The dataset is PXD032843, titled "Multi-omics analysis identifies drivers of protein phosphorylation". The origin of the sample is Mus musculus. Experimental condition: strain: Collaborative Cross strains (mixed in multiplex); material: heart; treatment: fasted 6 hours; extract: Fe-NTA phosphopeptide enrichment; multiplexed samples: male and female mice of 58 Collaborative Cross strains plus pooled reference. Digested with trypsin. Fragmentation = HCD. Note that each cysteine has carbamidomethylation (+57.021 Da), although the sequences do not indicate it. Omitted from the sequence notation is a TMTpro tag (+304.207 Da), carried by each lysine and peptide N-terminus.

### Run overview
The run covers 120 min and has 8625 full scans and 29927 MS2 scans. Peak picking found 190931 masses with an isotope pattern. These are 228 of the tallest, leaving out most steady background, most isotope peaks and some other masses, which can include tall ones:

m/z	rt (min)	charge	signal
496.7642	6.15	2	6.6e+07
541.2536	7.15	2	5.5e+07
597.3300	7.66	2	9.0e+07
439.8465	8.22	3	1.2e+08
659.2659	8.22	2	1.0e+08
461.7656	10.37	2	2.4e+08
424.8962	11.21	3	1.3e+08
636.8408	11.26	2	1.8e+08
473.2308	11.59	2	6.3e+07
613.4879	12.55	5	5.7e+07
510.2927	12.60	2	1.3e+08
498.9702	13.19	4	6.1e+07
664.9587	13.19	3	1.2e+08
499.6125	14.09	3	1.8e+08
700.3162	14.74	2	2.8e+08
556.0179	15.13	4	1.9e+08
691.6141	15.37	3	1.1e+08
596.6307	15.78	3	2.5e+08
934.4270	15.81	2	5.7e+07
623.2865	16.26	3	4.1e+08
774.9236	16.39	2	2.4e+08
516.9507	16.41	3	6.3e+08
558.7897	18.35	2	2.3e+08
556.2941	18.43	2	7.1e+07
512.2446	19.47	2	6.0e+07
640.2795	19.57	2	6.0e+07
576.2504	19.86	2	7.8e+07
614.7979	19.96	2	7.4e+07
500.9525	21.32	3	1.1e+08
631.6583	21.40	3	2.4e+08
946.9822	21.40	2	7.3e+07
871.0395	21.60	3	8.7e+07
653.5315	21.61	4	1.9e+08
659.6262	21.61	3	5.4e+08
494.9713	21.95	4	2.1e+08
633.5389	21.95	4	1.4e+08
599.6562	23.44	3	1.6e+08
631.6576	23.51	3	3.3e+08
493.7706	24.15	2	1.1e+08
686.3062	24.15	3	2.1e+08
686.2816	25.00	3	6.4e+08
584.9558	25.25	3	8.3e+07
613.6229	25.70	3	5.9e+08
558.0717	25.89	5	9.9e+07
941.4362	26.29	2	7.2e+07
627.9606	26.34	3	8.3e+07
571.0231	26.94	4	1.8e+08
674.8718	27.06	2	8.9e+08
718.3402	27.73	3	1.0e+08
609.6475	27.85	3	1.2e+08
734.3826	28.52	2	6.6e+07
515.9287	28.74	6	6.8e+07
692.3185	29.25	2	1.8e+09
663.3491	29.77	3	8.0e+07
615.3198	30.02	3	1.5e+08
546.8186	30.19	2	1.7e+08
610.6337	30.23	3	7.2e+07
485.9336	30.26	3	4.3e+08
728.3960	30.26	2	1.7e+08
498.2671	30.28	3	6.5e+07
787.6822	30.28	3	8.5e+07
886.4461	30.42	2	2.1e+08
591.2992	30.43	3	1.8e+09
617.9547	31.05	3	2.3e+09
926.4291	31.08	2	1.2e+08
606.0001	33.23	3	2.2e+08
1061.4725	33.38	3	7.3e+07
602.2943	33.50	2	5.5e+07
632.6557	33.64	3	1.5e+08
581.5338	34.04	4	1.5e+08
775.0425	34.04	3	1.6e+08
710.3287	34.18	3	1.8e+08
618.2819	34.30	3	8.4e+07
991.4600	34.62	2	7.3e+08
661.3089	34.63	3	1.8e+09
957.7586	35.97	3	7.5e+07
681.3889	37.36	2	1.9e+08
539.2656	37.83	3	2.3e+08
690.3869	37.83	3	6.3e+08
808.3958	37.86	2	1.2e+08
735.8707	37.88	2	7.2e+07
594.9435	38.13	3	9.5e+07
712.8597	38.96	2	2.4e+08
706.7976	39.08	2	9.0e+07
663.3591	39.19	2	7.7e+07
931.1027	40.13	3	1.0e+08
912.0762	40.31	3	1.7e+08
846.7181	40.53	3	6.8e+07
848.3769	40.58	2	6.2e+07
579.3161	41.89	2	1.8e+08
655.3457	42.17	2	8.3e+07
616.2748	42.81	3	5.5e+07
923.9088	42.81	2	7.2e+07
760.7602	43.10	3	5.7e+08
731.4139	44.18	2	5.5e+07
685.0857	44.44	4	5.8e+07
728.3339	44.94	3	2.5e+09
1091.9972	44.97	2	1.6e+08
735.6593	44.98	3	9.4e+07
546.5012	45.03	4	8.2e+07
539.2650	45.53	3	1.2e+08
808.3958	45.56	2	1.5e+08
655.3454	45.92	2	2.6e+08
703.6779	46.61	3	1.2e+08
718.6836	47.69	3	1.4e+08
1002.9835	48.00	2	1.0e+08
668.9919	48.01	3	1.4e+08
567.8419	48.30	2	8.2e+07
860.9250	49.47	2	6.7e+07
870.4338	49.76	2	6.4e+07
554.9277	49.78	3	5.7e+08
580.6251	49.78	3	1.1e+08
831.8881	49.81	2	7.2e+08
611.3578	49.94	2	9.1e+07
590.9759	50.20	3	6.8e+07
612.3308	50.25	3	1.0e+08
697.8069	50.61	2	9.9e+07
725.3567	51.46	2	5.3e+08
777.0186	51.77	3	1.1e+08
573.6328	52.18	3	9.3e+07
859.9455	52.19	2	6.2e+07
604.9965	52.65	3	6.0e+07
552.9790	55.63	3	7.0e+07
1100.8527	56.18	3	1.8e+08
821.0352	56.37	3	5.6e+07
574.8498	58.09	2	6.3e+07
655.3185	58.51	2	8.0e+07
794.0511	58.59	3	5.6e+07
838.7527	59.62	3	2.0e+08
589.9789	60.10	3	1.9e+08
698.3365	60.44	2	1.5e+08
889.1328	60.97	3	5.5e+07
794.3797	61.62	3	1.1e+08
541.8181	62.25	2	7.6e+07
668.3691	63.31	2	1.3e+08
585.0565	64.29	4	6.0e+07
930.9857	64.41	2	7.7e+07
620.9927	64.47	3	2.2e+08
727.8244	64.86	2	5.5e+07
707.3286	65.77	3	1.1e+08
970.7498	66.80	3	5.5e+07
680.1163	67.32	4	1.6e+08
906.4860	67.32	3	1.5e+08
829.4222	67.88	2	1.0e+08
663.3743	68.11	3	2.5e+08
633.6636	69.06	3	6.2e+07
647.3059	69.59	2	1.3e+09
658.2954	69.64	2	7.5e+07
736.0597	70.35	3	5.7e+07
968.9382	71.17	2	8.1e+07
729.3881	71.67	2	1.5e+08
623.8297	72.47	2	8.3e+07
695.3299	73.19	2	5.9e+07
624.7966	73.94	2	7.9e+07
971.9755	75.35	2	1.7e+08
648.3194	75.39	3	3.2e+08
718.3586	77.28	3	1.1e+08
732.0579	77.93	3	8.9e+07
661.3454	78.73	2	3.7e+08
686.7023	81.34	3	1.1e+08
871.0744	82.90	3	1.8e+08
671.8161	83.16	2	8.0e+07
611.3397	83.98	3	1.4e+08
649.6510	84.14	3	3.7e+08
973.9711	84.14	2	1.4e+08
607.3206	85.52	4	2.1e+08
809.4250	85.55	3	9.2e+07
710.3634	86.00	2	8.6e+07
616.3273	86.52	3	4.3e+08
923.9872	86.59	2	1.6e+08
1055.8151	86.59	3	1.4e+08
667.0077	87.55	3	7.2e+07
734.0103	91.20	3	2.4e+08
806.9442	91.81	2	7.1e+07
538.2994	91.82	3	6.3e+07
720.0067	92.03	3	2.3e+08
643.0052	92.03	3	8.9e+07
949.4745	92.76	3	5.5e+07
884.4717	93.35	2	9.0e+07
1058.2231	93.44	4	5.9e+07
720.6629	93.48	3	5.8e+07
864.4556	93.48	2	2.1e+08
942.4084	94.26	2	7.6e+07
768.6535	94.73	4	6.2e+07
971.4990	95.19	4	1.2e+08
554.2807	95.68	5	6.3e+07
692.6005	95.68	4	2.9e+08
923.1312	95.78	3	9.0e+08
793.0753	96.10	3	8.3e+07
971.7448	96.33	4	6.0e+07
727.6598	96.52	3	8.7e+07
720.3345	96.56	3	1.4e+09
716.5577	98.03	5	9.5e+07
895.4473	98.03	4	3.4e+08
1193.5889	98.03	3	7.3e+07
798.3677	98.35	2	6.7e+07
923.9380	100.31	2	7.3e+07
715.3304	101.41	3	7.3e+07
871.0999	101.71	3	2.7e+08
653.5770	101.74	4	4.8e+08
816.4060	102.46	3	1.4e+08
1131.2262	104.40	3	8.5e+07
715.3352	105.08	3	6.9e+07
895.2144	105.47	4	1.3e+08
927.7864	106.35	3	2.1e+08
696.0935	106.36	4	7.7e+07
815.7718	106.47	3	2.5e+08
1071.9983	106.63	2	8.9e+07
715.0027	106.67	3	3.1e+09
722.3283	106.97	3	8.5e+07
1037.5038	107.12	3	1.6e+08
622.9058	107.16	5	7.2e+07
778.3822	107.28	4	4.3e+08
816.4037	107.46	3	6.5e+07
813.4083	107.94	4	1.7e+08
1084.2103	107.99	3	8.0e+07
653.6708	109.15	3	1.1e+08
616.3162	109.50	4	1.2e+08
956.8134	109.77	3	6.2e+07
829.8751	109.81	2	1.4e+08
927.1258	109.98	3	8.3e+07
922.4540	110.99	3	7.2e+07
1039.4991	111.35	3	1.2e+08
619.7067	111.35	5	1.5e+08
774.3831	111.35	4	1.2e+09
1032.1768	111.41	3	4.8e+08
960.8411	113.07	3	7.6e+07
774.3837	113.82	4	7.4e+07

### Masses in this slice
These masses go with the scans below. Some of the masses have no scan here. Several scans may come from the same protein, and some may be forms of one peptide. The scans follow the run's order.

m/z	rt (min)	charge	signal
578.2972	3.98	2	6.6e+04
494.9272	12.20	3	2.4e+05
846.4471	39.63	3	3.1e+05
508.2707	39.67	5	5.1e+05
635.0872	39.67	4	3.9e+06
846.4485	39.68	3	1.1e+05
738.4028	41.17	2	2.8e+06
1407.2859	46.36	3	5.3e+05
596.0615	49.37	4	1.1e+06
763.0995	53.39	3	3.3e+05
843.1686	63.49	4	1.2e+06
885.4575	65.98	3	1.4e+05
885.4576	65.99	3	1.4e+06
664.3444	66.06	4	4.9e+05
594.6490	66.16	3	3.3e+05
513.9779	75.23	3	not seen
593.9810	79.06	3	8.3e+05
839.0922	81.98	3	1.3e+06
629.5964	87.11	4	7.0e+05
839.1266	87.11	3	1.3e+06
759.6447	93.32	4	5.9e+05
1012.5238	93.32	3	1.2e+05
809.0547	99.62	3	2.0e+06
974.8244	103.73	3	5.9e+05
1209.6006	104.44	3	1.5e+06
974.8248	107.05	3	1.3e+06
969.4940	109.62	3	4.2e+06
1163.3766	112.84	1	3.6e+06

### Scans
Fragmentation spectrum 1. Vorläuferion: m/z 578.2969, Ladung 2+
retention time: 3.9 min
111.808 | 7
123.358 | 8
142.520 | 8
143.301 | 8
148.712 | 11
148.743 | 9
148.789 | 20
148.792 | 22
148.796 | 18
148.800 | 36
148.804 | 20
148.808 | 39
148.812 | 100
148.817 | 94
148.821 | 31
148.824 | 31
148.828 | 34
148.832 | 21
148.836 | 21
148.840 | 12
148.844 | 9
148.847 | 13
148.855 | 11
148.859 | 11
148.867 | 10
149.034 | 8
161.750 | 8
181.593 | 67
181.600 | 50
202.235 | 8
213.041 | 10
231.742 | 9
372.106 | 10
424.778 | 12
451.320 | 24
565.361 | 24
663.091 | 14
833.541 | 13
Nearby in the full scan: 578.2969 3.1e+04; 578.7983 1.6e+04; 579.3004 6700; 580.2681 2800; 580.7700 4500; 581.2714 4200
Shortlist: none found

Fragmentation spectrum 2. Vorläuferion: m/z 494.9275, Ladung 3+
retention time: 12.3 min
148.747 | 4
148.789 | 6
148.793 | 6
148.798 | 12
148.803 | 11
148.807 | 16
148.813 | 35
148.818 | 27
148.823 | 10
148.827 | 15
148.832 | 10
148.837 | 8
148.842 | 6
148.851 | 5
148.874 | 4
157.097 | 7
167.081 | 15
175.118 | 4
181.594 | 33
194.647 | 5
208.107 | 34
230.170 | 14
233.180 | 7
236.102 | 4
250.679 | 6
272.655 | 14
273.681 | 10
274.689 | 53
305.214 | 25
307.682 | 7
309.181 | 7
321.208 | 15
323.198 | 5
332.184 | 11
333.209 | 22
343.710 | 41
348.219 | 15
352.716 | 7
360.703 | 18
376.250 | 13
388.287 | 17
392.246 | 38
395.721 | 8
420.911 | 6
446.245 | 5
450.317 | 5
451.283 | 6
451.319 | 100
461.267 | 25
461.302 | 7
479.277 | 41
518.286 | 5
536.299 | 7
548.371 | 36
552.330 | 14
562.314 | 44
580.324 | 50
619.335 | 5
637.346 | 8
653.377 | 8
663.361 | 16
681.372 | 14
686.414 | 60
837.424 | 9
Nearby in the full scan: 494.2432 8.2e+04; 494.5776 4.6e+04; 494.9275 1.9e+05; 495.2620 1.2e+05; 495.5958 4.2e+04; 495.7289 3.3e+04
Shortlist: {"SSTTSS[+79.9663]PK": "more likely than not, 80%", "SSTTS[+79.9663]SPK": "less likely, 15%"}
Protein: Transcription elongation factor A protein 3 (Tcea3, P23881)
Peak assignments for the leading candidate:
mz,ion
274.689,y2^2
305.214,tag ion
352.716,y4-H3PO4^2
392.246,b1
451.283,a2
451.319,y1
461.267,b2-H2O
479.277,b2
548.371,y2
552.330,a3
562.314,b3-H2O
580.324,b3
653.377,a4
663.361,b4-H2O
681.372,b4
837.424,b6-H3PO4

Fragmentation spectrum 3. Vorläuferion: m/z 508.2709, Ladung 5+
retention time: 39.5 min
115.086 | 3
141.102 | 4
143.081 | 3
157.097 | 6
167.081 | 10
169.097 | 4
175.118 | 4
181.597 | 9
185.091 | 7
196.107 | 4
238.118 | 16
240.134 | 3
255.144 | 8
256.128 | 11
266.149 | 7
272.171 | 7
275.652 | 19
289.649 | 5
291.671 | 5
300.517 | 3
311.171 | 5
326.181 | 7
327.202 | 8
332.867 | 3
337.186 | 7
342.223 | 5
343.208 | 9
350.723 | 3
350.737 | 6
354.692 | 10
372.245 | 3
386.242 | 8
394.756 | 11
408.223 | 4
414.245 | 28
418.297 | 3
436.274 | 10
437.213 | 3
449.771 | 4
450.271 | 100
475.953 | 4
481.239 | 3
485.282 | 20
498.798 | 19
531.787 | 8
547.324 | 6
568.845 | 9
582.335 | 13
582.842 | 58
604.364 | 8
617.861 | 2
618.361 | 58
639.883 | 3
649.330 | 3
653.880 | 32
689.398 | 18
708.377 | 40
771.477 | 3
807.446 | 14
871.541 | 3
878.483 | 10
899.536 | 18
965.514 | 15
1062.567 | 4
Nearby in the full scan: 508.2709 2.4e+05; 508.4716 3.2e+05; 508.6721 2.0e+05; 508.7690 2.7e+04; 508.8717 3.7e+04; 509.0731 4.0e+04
Shortlist: {"RAPAAQPPAAAAPSAVGS[+79.9663]PAAAPR": "almost certain, 99%"}
Protein: Coiled-coil-helix-coiled-coil-helix domain-containing protein 2 (Chchd2, Q9D1L0)
Peak assignments:
mz,ion
115.086,internal AA-CO
141.102,internal AP-CO
143.081,internal AA
157.097,internal VG
167.081,internal PS-H2O
169.097,internal AP
175.118,y1
185.091,internal PS
238.118,internal APS-H2O
240.134,internal APA
255.144,y2-NH3
256.128,internal APS
266.149,internal PPA
272.171,y2
291.671,y6^2
311.171,internal APAA
326.181,y3-NH3
337.186,internal PPAA
343.208,y3
350.723,b4^2
354.692,y8-H3PO4^2
386.242,b5^2
408.223,internal PPAAA
414.245,y4
450.271,b6^2
485.282,y5
498.798,b7^2
531.787,y12-H3PO4^2
547.324,b8^2
582.335,y6
582.842,b9^2
618.361,b10^2
653.880,b11^2
689.398,b12^2
708.377,y8-H3PO4
771.477,b5
807.446,y9-H3PO4
871.541,a6
878.483,y10-H3PO4
899.536,b6
965.514,y11-H3PO4

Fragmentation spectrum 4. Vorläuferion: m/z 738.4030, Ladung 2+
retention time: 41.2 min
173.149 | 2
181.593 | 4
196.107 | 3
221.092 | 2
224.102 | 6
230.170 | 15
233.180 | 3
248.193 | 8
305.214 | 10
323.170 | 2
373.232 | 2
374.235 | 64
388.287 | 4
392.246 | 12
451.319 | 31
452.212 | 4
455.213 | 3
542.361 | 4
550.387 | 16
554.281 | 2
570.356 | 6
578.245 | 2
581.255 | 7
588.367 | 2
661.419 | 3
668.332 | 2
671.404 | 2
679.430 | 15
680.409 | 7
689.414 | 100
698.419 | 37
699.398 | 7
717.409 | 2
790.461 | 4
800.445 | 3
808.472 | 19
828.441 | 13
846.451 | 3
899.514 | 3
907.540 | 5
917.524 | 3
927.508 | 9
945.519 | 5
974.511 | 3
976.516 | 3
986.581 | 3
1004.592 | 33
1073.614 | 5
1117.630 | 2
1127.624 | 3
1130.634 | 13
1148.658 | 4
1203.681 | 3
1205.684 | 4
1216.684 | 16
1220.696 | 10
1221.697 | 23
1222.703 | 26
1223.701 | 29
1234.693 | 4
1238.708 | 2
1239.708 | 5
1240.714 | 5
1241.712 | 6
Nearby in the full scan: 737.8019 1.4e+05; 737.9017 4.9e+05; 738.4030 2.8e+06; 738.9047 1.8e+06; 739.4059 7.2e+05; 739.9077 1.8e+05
Shortlist: {"S[+79.9663]PVEEVK": "almost certain, 99%"}
Protein: Neurofilament medium polypeptide (Nefm, P08553)
Peak assignments:
mz,ion
305.214,tag ion
451.319,y1
455.213,internal PVEE
550.387,y2
554.281,internal PVEEV
570.356,b3-H3PO4
661.419,y3-H2O
668.332,b3
679.430,y3
689.414,p-H3PO4^2
699.398,b4-H3PO4
790.461,y4-H2O
808.472,y4
828.441,b5-H3PO4
907.540,y5
927.508,b6-H3PO4
986.581,y6-H2O
1004.592,y6

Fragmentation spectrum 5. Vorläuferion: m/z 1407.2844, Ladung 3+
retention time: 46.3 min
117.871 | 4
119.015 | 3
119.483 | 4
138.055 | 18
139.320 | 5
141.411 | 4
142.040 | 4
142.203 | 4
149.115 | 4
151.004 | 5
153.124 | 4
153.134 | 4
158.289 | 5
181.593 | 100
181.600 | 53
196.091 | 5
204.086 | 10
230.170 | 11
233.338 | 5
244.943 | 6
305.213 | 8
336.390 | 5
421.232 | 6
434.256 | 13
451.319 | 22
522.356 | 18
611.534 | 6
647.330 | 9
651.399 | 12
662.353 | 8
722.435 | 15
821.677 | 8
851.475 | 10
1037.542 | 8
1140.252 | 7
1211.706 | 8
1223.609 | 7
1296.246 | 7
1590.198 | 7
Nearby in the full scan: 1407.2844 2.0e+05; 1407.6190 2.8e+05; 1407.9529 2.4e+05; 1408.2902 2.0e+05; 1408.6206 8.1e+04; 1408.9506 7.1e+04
Shortlist: {"EGSS[+79.9663]EKDEGEQEEEEGETEAEGEGEEAEAK": "about even, 50%", "EGS[+79.9663]SEKDEGEQEEEEGETEAEGEGEEAEAK": "about even, 40%"}
Protein: Neurofilament medium polypeptide (Nefm, P08553)
Peak assignments for the leading candidate:
mz,ion
305.213,tag ion
434.256,b1
451.319,y1
522.356,y2
647.330,b4-H3PO4
651.399,y3
662.353,b7-H3PO4^2
722.435,y4
851.475,y5
1037.542,y7
1223.609,y9

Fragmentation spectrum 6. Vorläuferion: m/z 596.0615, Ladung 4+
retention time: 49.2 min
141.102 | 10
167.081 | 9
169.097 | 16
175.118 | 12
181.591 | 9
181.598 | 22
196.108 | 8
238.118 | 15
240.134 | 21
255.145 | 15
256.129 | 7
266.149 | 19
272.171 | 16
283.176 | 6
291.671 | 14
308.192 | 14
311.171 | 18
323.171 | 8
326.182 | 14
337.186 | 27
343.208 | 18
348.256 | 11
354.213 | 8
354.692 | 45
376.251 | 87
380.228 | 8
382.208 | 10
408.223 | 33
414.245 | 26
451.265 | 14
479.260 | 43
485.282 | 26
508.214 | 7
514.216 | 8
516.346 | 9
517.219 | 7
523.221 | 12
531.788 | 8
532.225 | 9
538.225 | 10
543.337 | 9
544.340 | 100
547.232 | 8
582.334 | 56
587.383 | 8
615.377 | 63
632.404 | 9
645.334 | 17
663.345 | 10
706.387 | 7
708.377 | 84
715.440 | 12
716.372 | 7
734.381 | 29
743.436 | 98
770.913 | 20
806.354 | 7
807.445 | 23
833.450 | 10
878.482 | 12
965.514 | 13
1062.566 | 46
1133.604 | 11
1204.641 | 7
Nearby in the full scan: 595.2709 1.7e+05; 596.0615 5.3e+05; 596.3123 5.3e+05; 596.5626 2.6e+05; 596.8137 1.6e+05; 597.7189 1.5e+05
Compared with scan 3, the neutral mass is about 156.10 Da lighter. Shared peaks include scan 3's y1, y2, y3, y4, y5, y6 and y6^2. Shifted by that mass: scan 3's b5 to 615.377 (b4 here), b6 to 743.436 (b5 here).
Shortlist: {"APAAQPPAAAAPSAVGS[+79.9663]PAAAPR": "almost certain, 99%"}
Protein: Coiled-coil-helix-coiled-coil-helix domain-containing protein 2 (Chchd2, Q9D1L0)
Peak assignments:
mz,ion
141.102,internal PA-CO
169.097,internal PA
175.118,y1
238.118,internal APS-H2O
240.134,internal PAA
255.145,y2-NH3
256.129,internal APS
266.149,internal PPA
272.171,y2
291.671,y6^2
311.171,internal PAAA
323.171,internal QPP
326.182,y3-NH3
337.186,internal PPAA
343.208,y3
348.256,a1
354.692,y8-H3PO4^2
376.251,b1
382.208,internal PAAAA
408.223,internal PPAAA
414.245,y4
479.260,internal PPAAAA
485.282,y5
516.346,a3
531.788,y12-H3PO4^2
544.340,b3
582.334,y6
587.383,a4
615.377,b4
708.377,y8-H3PO4
715.440,a5
743.436,b5
770.913,y18-H3PO4^2
806.354,y8
807.445,y9-H3PO4
878.482,y10-H3PO4
965.514,y11-H3PO4
1062.566,y12-H3PO4
1133.604,y13-H3PO4

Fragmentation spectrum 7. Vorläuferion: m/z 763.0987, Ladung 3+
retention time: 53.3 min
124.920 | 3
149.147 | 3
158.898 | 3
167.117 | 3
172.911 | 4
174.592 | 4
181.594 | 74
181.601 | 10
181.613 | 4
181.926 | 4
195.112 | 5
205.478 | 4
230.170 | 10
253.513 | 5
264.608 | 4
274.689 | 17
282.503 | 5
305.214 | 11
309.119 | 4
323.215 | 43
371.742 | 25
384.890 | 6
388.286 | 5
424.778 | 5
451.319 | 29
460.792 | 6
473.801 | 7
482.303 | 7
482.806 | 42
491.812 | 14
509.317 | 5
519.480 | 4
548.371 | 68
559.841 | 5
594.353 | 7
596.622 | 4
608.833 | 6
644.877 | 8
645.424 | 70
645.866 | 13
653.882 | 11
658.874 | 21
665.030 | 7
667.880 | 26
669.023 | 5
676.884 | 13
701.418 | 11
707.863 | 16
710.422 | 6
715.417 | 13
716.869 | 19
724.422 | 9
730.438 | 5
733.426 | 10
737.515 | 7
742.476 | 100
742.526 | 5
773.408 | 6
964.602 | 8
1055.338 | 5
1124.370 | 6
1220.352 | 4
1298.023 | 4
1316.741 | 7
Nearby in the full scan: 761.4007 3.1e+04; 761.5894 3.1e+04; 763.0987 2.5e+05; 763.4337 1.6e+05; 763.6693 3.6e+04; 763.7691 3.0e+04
Shortlist: {"KGTS[+79.9663]PGSELPPPK": "highly likely, 90%", "KGT[+79.9663]SPGSELPPPK": "less likely, 5%"}
Protein: Protein PRRC2A (Prrc2a, Q7TSC1)
Peak assignments for the leading candidate:
mz,ion
167.117,internal PP-CO
195.112,internal PP
274.689,y2^2
305.214,tag ion
323.215,y3^2
371.742,y4^2
451.319,y1
482.806,b4-H3PO4^2
548.371,y2
559.841,b6-H3PO4^2
608.833,b6^2
645.424,y3
667.880,b8-H3PO4^2
707.863,b8-H2O^2
716.869,b8^2
724.422,b9-H3PO4^2
730.438,p-H3PO4^3
737.515,b1
742.476,y4
773.408,b9^2
964.602,b4-H3PO4

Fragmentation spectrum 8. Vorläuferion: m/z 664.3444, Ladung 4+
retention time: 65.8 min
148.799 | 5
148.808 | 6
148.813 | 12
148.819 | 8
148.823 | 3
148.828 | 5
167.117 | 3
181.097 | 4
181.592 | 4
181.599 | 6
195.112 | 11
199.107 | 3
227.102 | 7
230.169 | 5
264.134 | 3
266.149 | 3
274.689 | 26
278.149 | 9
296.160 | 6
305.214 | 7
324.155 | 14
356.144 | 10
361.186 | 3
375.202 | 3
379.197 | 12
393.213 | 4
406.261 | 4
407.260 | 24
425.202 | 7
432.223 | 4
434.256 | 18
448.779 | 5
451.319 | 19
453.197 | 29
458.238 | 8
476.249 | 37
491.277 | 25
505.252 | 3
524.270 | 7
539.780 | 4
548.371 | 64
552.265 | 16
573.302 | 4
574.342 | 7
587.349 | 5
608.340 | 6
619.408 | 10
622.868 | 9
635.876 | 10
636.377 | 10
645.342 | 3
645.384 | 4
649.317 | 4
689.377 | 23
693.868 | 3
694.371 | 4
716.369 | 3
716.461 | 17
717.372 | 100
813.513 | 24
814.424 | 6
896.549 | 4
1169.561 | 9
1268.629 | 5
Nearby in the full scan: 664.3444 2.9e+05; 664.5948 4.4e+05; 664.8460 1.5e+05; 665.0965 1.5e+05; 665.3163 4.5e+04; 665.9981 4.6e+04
Shortlist: {"EGPEPPEEVPPPTT[+79.9663]PPAPK": "almost certain, 98%"}
Protein: Protein PRRC2A (Prrc2a, Q7TSC1)
Peak assignments:
mz,ion
167.117,internal PP-CO
181.097,internal PT-H2O
195.112,internal PP
199.107,internal PT
227.102,internal PE
266.149,internal PPA
274.689,y2^2
278.149,internal PPT-H2O
296.160,internal PPT
305.214,tag ion
324.155,internal PEP
356.144,internal PEE
393.213,internal PPPT
406.261,a1
407.260,y5^2
434.256,b1
448.779,y6-H3PO4^2
451.319,y1
453.197,internal EPPE
491.277,b2
539.780,y7-NH3^2
548.371,y2
552.265,internal PPEEV
619.408,y3
645.342,y9^2
649.317,internal PPEEVP
689.377,a4
693.868,y10^2
694.371,y10^2 iso1
716.461,y4
717.372,b4
813.513,y5
814.424,b5
896.549,y6-H3PO4
1169.561,b8
1268.629,b9

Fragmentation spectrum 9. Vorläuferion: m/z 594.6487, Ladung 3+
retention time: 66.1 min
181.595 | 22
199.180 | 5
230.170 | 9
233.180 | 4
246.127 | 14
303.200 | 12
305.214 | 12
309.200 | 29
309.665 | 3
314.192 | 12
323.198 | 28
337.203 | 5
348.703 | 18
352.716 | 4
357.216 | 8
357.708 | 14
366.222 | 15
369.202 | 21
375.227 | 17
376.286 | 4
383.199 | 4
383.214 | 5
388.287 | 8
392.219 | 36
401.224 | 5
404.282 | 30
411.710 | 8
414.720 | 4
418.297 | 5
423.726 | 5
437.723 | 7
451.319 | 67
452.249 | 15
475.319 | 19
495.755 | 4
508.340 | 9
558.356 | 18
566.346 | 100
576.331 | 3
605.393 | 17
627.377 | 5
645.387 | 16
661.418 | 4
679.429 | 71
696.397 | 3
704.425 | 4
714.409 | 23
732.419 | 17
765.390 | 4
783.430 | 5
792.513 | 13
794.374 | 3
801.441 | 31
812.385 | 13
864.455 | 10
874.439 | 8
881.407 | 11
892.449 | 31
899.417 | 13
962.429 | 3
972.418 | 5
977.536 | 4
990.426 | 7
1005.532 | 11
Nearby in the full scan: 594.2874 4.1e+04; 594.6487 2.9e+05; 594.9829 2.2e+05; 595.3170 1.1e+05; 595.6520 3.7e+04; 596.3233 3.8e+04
Shortlist: {"VAT[+79.9663]SSCIIDK": "highly likely, 85%", "VATS[+79.9663]SCIIDK": "less likely, 10%"}
Protein: Sphingosine 1-phosphate receptor 3 (S1pr3, Q9Z0U9)
Peak assignments for the leading candidate:
mz,ion
305.214,tag ion
376.286,a1
404.282,b1
451.319,y1
475.319,b2
558.356,b3-H3PO4
566.346,y2
645.387,b4-H3PO4
661.418,y3-H2O
679.429,y3
732.419,b5-H3PO4
792.513,y4
812.385,b5-H2O
892.449,b6-H3PO4
962.429,a6
972.418,b6-H2O
990.426,b6
1005.532,b7-H3PO4

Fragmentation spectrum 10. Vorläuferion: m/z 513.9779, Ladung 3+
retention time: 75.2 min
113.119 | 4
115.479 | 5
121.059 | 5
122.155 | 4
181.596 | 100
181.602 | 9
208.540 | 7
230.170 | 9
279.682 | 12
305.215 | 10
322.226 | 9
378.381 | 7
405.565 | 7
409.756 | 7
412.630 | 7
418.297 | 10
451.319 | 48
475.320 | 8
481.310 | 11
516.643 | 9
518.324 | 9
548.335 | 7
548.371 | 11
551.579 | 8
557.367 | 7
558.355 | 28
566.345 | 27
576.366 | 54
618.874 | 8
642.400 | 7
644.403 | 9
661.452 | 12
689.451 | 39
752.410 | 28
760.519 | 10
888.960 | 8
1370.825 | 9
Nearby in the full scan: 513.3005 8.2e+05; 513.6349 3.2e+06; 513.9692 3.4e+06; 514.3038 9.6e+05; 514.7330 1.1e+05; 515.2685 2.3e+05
Shortlist: {"IGTLVGEDK": "almost certain, 99%"}
Protein: NADH dehydrogenase [ubiquinone] 1 alpha subcomplex subunit 12 (Ndufa12, Q7TMF3)
Peak assignments:
mz,ion
305.215,tag ion
418.297,b1
451.319,y1
475.320,b2
548.335,y2-H2O
548.371,a3
558.355,b3-H2O
566.345,y2
576.366,b3
661.452,a4
689.451,b4
752.410,y4

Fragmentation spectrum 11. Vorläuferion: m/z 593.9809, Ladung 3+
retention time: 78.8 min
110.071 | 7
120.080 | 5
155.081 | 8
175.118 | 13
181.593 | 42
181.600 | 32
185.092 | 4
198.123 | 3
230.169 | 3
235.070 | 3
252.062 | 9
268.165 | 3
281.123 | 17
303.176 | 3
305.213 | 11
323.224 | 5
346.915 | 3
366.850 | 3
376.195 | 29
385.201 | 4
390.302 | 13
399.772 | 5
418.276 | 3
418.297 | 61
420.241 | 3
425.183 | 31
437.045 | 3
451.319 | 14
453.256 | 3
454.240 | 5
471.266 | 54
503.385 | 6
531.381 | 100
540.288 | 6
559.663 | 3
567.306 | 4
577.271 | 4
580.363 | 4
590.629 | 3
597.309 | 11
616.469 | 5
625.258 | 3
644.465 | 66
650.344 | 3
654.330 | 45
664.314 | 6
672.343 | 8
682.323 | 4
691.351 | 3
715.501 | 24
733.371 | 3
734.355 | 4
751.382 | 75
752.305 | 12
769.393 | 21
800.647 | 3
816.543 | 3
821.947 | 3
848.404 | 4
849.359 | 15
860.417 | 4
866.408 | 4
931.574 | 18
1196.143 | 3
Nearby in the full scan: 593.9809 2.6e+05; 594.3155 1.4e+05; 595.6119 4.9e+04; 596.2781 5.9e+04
Shortlist: {"LLLATDPGGS[+79.9663]PAQR": "almost certain, 99%"}
Protein: Alpha-tubulin N-acetyltransferase 1 (Atat1, Q8K341)
Peak assignments:
mz,ion
155.081,internal PG
175.118,y1
303.176,y2
305.213,tag ion
376.195,y8-H3PO4^2
390.302,a1
418.297,b1
425.183,y8^2
453.256,y4-H2O
454.240,y4-NH3
471.266,y4
503.385,a2
531.381,b2
540.288,y5-H3PO4
597.309,y6-H3PO4
616.469,a3
644.465,b3
654.330,y7-H3PO4
715.501,b4
751.382,y8-H3PO4
752.305,y7
816.543,b5
849.359,y8
866.408,y9-H3PO4
931.574,b6

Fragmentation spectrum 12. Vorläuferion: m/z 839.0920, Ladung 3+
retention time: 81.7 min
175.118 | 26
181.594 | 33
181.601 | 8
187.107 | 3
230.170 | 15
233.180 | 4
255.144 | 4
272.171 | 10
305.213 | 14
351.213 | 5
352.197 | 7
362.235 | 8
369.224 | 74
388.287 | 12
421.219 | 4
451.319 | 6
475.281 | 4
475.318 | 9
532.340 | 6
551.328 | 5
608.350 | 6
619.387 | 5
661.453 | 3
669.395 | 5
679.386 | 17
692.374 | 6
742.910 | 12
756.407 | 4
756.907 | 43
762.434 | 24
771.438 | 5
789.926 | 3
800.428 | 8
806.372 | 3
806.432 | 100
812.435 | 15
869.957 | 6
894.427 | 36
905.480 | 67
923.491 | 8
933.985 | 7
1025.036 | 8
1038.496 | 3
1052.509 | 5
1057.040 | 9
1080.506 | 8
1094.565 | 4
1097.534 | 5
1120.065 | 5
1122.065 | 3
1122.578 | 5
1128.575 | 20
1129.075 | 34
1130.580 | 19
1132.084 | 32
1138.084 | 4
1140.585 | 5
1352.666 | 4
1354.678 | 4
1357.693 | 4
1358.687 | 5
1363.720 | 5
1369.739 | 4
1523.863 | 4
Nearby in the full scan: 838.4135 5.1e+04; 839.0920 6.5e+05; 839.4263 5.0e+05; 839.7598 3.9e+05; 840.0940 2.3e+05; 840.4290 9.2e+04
Shortlist: {"GLGCSDWKPEAGLS[+79.9663]PPR": "almost certain, 99%"}
Protein: Transcription elongation factor A protein 3 (Tcea3, P23881)
Peak assignments:
mz,ion
175.118,y1
255.144,y2-NH3
272.171,y2
305.213,tag ion
351.213,y3-H2O
352.197,y3-NH3
362.235,b1
369.224,y3
475.318,b2
532.340,b3
551.328,y5-H3PO4
608.350,y6-H3PO4
619.387,internal WK
669.395,y10-H3PO4^2
679.386,y7-H3PO4
692.374,b4
756.907,b8^2
762.434,y11-H3PO4^2
806.432,p-H3PO4^3
869.957,b10^2
894.427,b6
905.480,b11^2
933.985,b12^2
1025.036,b14-H3PO4^2
1052.509,a7
1080.506,b7
1523.863,y11-H3PO4

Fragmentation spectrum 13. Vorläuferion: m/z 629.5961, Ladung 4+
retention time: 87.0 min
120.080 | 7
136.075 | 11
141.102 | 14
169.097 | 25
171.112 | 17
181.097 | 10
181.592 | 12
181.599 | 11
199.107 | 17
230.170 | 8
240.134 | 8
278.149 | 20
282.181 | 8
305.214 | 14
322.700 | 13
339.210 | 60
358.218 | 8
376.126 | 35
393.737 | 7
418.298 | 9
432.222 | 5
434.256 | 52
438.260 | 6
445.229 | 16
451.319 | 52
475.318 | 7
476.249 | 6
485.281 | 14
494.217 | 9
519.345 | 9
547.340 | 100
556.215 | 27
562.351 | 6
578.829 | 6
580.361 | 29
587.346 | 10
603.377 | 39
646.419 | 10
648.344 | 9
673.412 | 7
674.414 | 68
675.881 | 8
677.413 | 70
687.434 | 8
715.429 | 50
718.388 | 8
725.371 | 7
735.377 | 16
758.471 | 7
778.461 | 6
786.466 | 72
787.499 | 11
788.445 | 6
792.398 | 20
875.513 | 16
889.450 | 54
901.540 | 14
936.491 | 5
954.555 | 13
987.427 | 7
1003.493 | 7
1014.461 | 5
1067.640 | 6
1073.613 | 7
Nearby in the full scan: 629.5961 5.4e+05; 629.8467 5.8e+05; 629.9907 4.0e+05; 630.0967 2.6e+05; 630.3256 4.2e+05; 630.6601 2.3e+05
Shortlist: {"EIPAAPALPPT[+79.9663]PTPTPEK": "highly likely, 90%", "EIPAAPALPPTPT[+79.9663]PTPEK": "less likely, 5%"}
Protein: Protein PRRC2A (Prrc2a, Q7TSC1)
Peak assignments for the leading candidate:
mz,ion
141.102,internal PA-CO
169.097,internal PA
171.112,internal PT-CO
181.097,internal PT-H2O
199.107,internal PT
240.134,internal PAA
282.181,internal IPA
305.214,tag ion
339.210,y3^2
376.126,internal PPT[+79.9663]
434.256,b1
438.260,y5^2
451.319,y1
519.345,a2
547.340,b2
562.351,y2-H2O
578.829,y8-H3PO4^2
580.361,y2
675.881,y10-H3PO4^2
677.413,y3
687.434,a4
715.429,b4
758.471,a5
778.461,y4
786.466,b5
875.513,y5
936.491,y15^2
954.555,b7
1067.640,b8
1073.613,y7

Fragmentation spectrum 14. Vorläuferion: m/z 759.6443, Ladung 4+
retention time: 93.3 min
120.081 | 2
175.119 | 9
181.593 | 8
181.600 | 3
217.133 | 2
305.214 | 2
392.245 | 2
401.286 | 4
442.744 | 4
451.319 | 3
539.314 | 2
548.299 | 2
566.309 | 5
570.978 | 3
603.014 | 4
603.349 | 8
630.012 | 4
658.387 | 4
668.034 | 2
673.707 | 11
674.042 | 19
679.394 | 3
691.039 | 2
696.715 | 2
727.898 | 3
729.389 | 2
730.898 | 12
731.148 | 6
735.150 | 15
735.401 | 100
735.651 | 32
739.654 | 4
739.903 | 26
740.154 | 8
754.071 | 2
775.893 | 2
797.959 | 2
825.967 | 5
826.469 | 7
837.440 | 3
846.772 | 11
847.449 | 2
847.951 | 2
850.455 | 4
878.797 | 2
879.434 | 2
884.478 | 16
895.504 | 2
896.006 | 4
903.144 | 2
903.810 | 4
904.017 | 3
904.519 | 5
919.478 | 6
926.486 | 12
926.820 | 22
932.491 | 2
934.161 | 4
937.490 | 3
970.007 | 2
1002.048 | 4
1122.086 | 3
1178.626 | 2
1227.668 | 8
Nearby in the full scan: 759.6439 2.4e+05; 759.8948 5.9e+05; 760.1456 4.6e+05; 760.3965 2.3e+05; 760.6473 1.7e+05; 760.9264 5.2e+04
Shortlist: {"SSSLGNS[+79.9663]PDRGPLRPFVPEQELLR": "almost certain, 99%"}
Protein: Alpha-tubulin N-acetyltransferase 1 (Atat1, Q8K341)
Peak assignments:
mz,ion
120.081,imm. F
175.119,y1
305.214,tag ion
392.245,b1
401.286,y3
442.744,y7^2
548.299,b3-H2O
566.309,b3
603.014,y15^3
603.349,y15^3 iso1
658.387,y5
673.707,y17^3
674.042,y17^3 iso1
679.394,b4
735.150,p-H3PO4^4
825.967,y14^2
826.469,y14^2 iso1
850.455,b6
884.478,y7
895.504,y15-NH3^2
896.006,y15-NH3^2 iso1
904.017,y15^2
904.519,y15^2 iso1
919.478,b7-H3PO4
1227.668,y10

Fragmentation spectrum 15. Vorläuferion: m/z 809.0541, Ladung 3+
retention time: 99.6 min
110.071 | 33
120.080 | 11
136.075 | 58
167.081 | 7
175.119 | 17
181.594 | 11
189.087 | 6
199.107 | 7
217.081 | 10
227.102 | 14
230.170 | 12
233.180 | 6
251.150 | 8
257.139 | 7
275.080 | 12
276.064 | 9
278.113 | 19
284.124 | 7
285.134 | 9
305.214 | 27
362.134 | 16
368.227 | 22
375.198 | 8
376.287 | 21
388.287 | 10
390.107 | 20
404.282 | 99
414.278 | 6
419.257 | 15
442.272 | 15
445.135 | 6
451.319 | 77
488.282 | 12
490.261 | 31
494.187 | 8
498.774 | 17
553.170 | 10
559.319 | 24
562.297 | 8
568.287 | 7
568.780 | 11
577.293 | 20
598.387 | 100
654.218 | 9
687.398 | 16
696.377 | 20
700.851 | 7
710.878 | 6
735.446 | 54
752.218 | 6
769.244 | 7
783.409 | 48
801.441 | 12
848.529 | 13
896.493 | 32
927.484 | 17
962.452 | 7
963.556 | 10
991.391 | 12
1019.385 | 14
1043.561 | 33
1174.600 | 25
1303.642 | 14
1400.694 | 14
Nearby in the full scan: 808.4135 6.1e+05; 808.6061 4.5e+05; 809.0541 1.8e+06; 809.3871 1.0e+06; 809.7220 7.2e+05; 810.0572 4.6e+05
Shortlist: {"VPGENGS[+79.9663]PEMFLSHALAER": "almost certain, 99%"}
Protein: Zinc fingers and homeoboxes protein 3 (Zhx3, Q8C0Q2)
Peak assignments:
mz,ion
110.071,imm. H
120.080,imm. F
175.119,y1
284.124,internal PGE
305.214,tag ion
375.198,y3
376.287,a1
404.282,b1
488.282,y4
559.319,y5
687.398,b4
696.377,y6
700.851,y12^2
783.409,y7
801.441,b5
896.493,y8
927.484,b7-H3PO4
962.452,y18-H3PO4^2
1043.561,y9
1174.600,y10
1303.642,y11
1400.694,y12

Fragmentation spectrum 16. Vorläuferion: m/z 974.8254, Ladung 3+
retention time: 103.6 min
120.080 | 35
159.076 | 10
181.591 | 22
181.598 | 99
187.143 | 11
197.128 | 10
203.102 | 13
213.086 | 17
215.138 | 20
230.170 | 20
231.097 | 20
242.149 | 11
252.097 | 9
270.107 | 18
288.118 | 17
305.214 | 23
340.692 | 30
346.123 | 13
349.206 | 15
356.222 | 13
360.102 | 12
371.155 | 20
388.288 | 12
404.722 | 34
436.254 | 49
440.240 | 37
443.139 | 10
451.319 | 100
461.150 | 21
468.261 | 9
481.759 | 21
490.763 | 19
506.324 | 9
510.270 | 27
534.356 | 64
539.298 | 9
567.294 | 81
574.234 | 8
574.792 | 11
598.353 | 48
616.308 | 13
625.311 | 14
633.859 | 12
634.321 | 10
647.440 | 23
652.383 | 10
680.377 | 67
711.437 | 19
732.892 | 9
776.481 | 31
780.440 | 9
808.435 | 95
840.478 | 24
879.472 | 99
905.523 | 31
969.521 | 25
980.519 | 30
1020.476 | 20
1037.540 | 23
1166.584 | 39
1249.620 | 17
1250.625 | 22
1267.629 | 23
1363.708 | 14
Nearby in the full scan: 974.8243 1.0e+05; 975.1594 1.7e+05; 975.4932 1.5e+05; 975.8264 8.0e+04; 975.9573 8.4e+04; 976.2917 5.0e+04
Shortlist: {"MMLQATGETITEDDIEELM[+15.9949]K": "almost certain, 99%"}
Protein: Troponin C, slow skeletal and cardiac muscles (Tnnc1, P19123)
Peak assignments:
mz,ion
159.076,internal TG
187.143,internal TI-CO
197.128,internal TI-H2O
203.102,internal ET-CO
213.086,internal ET-H2O
215.138,internal TI
231.097,internal ET
242.149,internal LQ
270.107,internal TGE-H2O
288.118,internal TGE
305.214,tag ion
346.123,internal TED
356.222,y3^2
360.102,internal EDD
436.254,b1
451.319,y1
461.150,internal TEDD
534.356,y2-CH4SO
539.298,a2
567.294,b2
598.353,y2
647.440,y3-CH4SO
652.383,a3
680.377,b3
711.437,y3
776.481,y4-CH4SO
780.440,a4
808.435,b4
840.478,y4
879.472,b5
905.523,y5-CH4SO
969.521,y5
980.519,b6
1037.540,b7
1166.584,b8
1249.620,b9-H2O
1250.625,b9-H2O iso1
1267.629,b9

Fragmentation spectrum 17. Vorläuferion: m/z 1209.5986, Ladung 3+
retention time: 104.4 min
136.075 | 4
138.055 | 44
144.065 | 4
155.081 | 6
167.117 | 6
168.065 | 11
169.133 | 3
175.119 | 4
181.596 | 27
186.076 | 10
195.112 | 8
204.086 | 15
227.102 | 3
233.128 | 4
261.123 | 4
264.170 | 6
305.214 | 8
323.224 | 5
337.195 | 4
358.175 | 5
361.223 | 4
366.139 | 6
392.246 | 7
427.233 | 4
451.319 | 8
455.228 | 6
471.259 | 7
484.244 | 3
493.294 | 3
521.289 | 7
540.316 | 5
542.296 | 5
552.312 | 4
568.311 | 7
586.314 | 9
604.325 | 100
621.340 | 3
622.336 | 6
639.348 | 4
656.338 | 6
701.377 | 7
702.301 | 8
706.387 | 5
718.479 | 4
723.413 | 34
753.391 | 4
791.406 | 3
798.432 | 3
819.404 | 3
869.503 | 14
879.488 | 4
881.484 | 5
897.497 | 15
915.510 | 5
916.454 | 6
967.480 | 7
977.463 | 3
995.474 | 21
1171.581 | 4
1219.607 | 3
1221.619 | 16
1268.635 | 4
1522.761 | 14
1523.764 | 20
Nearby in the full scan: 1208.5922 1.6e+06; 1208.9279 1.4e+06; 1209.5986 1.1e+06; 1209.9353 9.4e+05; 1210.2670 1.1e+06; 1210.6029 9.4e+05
Shortlist: {"SET[+79.9663]PPVPPPPPYLANYPGFPENGTPGPPISR": "highly likely, 90%"}
Protein: Protein PRRC2A (Prrc2a, Q7TSC1)
Peak assignments:
mz,ion
136.075,imm. Y
155.081,internal PG
167.117,internal PP-CO
175.119,y1
195.112,internal PP
227.102,internal PE
233.128,internal PY-CO
261.123,internal PY
305.214,tag ion
358.175,internal PPY
392.246,b1
455.228,internal PPPY
471.259,internal PPYL
493.294,a2
521.289,b2
542.296,internal PPYLA
552.312,y5-NH3
568.311,internal PPPYL
604.325,b3-H3PO4
639.348,internal PPPYLA
656.338,internal PPYLAN
701.377,b4-H3PO4
702.301,b3
706.387,y7-NH3
723.413,y7
798.432,b5-H3PO4
881.484,y9
897.497,b6-H3PO4
967.480,a6
977.463,b6-H2O
995.474,b6
1219.607,y23^2
1221.619,y12
1522.761,y15
1523.764,y15 iso1

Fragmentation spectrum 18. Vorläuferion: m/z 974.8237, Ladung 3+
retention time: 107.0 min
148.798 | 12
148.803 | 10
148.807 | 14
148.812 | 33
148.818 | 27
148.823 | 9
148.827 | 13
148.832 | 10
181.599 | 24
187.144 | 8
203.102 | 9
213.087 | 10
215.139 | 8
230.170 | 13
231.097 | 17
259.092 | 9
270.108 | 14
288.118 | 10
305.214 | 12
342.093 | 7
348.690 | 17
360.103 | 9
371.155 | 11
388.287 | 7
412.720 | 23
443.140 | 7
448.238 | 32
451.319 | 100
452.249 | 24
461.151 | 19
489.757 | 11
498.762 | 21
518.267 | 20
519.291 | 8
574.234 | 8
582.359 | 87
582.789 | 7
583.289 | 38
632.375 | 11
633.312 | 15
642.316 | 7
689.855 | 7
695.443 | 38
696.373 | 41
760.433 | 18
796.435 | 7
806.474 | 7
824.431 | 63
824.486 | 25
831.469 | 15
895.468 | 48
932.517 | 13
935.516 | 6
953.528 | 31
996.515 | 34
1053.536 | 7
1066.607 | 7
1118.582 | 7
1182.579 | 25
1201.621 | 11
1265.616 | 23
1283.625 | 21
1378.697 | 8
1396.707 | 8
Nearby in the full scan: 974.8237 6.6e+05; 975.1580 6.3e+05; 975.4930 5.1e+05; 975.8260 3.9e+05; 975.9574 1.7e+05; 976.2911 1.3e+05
Shortlist: {"M[+15.9949]MLQATGETITEDDIEELMK": "highly likely, 95%"}
Protein: Troponin C, slow skeletal and cardiac muscles (Tnnc1, P19123)
Peak assignments:
mz,ion
187.144,internal TI-CO
203.102,internal ET-CO
213.087,internal ET-H2O
215.139,internal TI
231.097,internal ET
259.092,internal EE
270.108,internal TGE-H2O
288.118,internal TGE
305.214,tag ion
342.093,internal EDD-H2O
360.103,internal EDD
451.319,y1
452.249,b1
461.151,internal TEDD
519.291,b2-CH4SO
582.359,y2
583.289,b2
632.375,b3-CH4SO
695.443,y3
696.373,b3
760.433,b4-CH4SO
796.435,a4
806.474,y4-H2O
824.431,b4
824.486,y4
831.469,b5-CH4SO
895.468,b5
932.517,b6-CH4SO
935.516,y5-H2O
953.528,y5
996.515,b6
1053.536,b7
1066.607,y6
1118.582,b8-CH4SO
1182.579,b8
1265.616,b9-H2O
1283.625,b9
1378.697,b10-H2O
1396.707,b10

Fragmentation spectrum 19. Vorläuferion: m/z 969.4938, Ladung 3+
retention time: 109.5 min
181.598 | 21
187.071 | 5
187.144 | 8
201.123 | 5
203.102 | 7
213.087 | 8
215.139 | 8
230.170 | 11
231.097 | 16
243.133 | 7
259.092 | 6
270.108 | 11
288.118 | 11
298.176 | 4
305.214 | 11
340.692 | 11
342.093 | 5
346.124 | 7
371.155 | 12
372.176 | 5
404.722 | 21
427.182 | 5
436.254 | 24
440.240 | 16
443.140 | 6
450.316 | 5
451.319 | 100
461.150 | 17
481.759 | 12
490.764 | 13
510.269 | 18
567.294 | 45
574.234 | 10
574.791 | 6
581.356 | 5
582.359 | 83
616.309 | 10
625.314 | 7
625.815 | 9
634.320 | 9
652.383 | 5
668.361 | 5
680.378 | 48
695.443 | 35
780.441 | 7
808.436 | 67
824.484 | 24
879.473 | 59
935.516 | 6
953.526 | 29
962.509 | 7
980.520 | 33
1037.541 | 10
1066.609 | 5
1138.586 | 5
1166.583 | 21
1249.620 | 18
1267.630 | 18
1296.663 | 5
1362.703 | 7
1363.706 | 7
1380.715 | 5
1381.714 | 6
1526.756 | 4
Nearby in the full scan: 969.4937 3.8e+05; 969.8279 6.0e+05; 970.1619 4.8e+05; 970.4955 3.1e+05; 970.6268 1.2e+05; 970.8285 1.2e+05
Against scan 18, the neutral mass is about 15.99 Da lighter. Recurring here: scan 18's y1, y2, y3, y4, y5 and y6. Shifted by that mass: that scan's b1 to 436.254, b2 to 567.294, b3 to 680.378, b4 to 808.436, b5 to 879.473.
Shortlist: {"MMLQATGETITEDDIEELMK": "almost certain, 99%"}
Protein: Troponin C, slow skeletal and cardiac muscles (Tnnc1, P19123)
Peak assignments:
mz,ion
187.071,internal GE
187.144,internal TI-CO
203.102,internal ET-CO
213.087,internal ET-H2O
215.139,internal TI
231.097,internal ET
243.133,internal IE
259.092,internal EE
270.108,internal TGE-H2O
288.118,internal TGE
305.214,tag ion
346.124,internal TED
372.176,internal IEE
436.254,b1
451.319,y1
461.150,internal TEDD
567.294,b2
582.359,y2
652.383,a3
680.378,b3
695.443,y3
780.441,a4
808.436,b4
824.484,y4
879.473,b5
935.516,y5-H2O
953.526,y5
962.509,b6-H2O
980.520,b6
1037.541,b7
1066.609,y6
1138.586,a8
1166.583,b8
1249.620,b9-H2O
1267.630,b9
1296.663,y8
1362.703,b10-H2O
1363.706,b10-H2O iso1
1380.715,b10
1381.714,b10 iso1
1526.756,y10

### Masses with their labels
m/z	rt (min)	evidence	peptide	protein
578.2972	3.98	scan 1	unknown	-
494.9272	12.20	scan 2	SSTTSS[+79.9663]PK (site uncertain)	Tcea3
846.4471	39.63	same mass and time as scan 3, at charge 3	RAPAAQPPAAAAPSAVGS[+79.9663]PAAAPR	Chchd2
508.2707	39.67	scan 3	RAPAAQPPAAAAPSAVGS[+79.9663]PAAAPR	Chchd2
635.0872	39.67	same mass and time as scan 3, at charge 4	RAPAAQPPAAAAPSAVGS[+79.9663]PAAAPR	Chchd2
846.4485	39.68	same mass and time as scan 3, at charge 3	RAPAAQPPAAAAPSAVGS[+79.9663]PAAAPR	Chchd2
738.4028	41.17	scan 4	S[+79.9663]PVEEVK	Nefm
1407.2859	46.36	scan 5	EGSS[+79.9663]EKDEGEQEEEEGETEAEGEGEEAEAK (site uncertain)	Nefm
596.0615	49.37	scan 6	APAAQPPAAAAPSAVGS[+79.9663]PAAAPR	Chchd2
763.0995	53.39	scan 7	KGTS[+79.9663]PGSELPPPK (site uncertain)	Prrc2a
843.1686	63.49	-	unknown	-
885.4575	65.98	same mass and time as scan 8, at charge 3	EGPEPPEEVPPPTT[+79.9663]PPAPK	Prrc2a
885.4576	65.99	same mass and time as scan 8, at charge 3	EGPEPPEEVPPPTT[+79.9663]PPAPK	Prrc2a
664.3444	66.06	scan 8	EGPEPPEEVPPPTT[+79.9663]PPAPK	Prrc2a
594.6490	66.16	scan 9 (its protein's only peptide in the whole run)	VAT[+79.9663]SSCIIDK (site uncertain)	S1pr3 (rests on one peptide)
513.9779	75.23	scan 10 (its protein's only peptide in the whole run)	IGTLVGEDK	Ndufa12 (rests on one peptide)
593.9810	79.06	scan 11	LLLATDPGGS[+79.9663]PAQR	Atat1
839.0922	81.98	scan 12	GLGCSDWKPEAGLS[+79.9663]PPR	Tcea3
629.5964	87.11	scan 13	EIPAAPALPPT[+79.9663]PTPTPEK (site uncertain)	Prrc2a
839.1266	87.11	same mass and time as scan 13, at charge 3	EIPAAPALPPT[+79.9663]PTPTPEK (site uncertain)	Prrc2a
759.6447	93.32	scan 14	SSSLGNS[+79.9663]PDRGPLRPFVPEQELLR	Atat1
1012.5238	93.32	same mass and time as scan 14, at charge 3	SSSLGNS[+79.9663]PDRGPLRPFVPEQELLR	Atat1
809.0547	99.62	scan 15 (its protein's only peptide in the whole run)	VPGENGS[+79.9663]PEMFLSHALAER	Zhx3 (rests on one peptide)
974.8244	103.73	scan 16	MMLQATGETITEDDIEELM[+15.9949]K	Tnnc1
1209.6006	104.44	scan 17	SET[+79.9663]PPVPPPPPYLANYPGFPENGTPGPPISR	Prrc2a
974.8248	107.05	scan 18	M[+15.9949]MLQATGETITEDDIEELMK	Tnnc1
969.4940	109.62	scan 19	MMLQATGETITEDDIEELMK	Tnnc1
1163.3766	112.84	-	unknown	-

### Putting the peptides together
- Scans 2 and 12: 2 peptides of Transcription elongation factor A protein 3 (Tcea3, P23881). These scans cover residues 100-116 and 134-141 of its 347 residues.
- Scans 3 and 6: 2 peptides of Coiled-coil-helix-coiled-coil-helix domain-containing protein 2 (Chchd2, Q9D1L0). These scans cover residues 28-51 of its 153 residues.
- Scans 4 and 5: 2 peptides of Neurofilament medium polypeptide (Nefm, P08553). These scans cover residues 548-577 and 610-616 of its 848 residues.
- Scans 7, 8, 13 and 17: 4 peptides of Protein PRRC2A (Prrc2a, Q7TSC1). These scans cover residues 375-387, 525-542, 596-614 and 823-853 of its 2158 residues.
- Scans 11 and 14: 2 peptides of Alpha-tubulin N-acetyltransferase 1 (Atat1, Q8K341). These scans cover residues 270-293 and 306-319 of its 421 residues.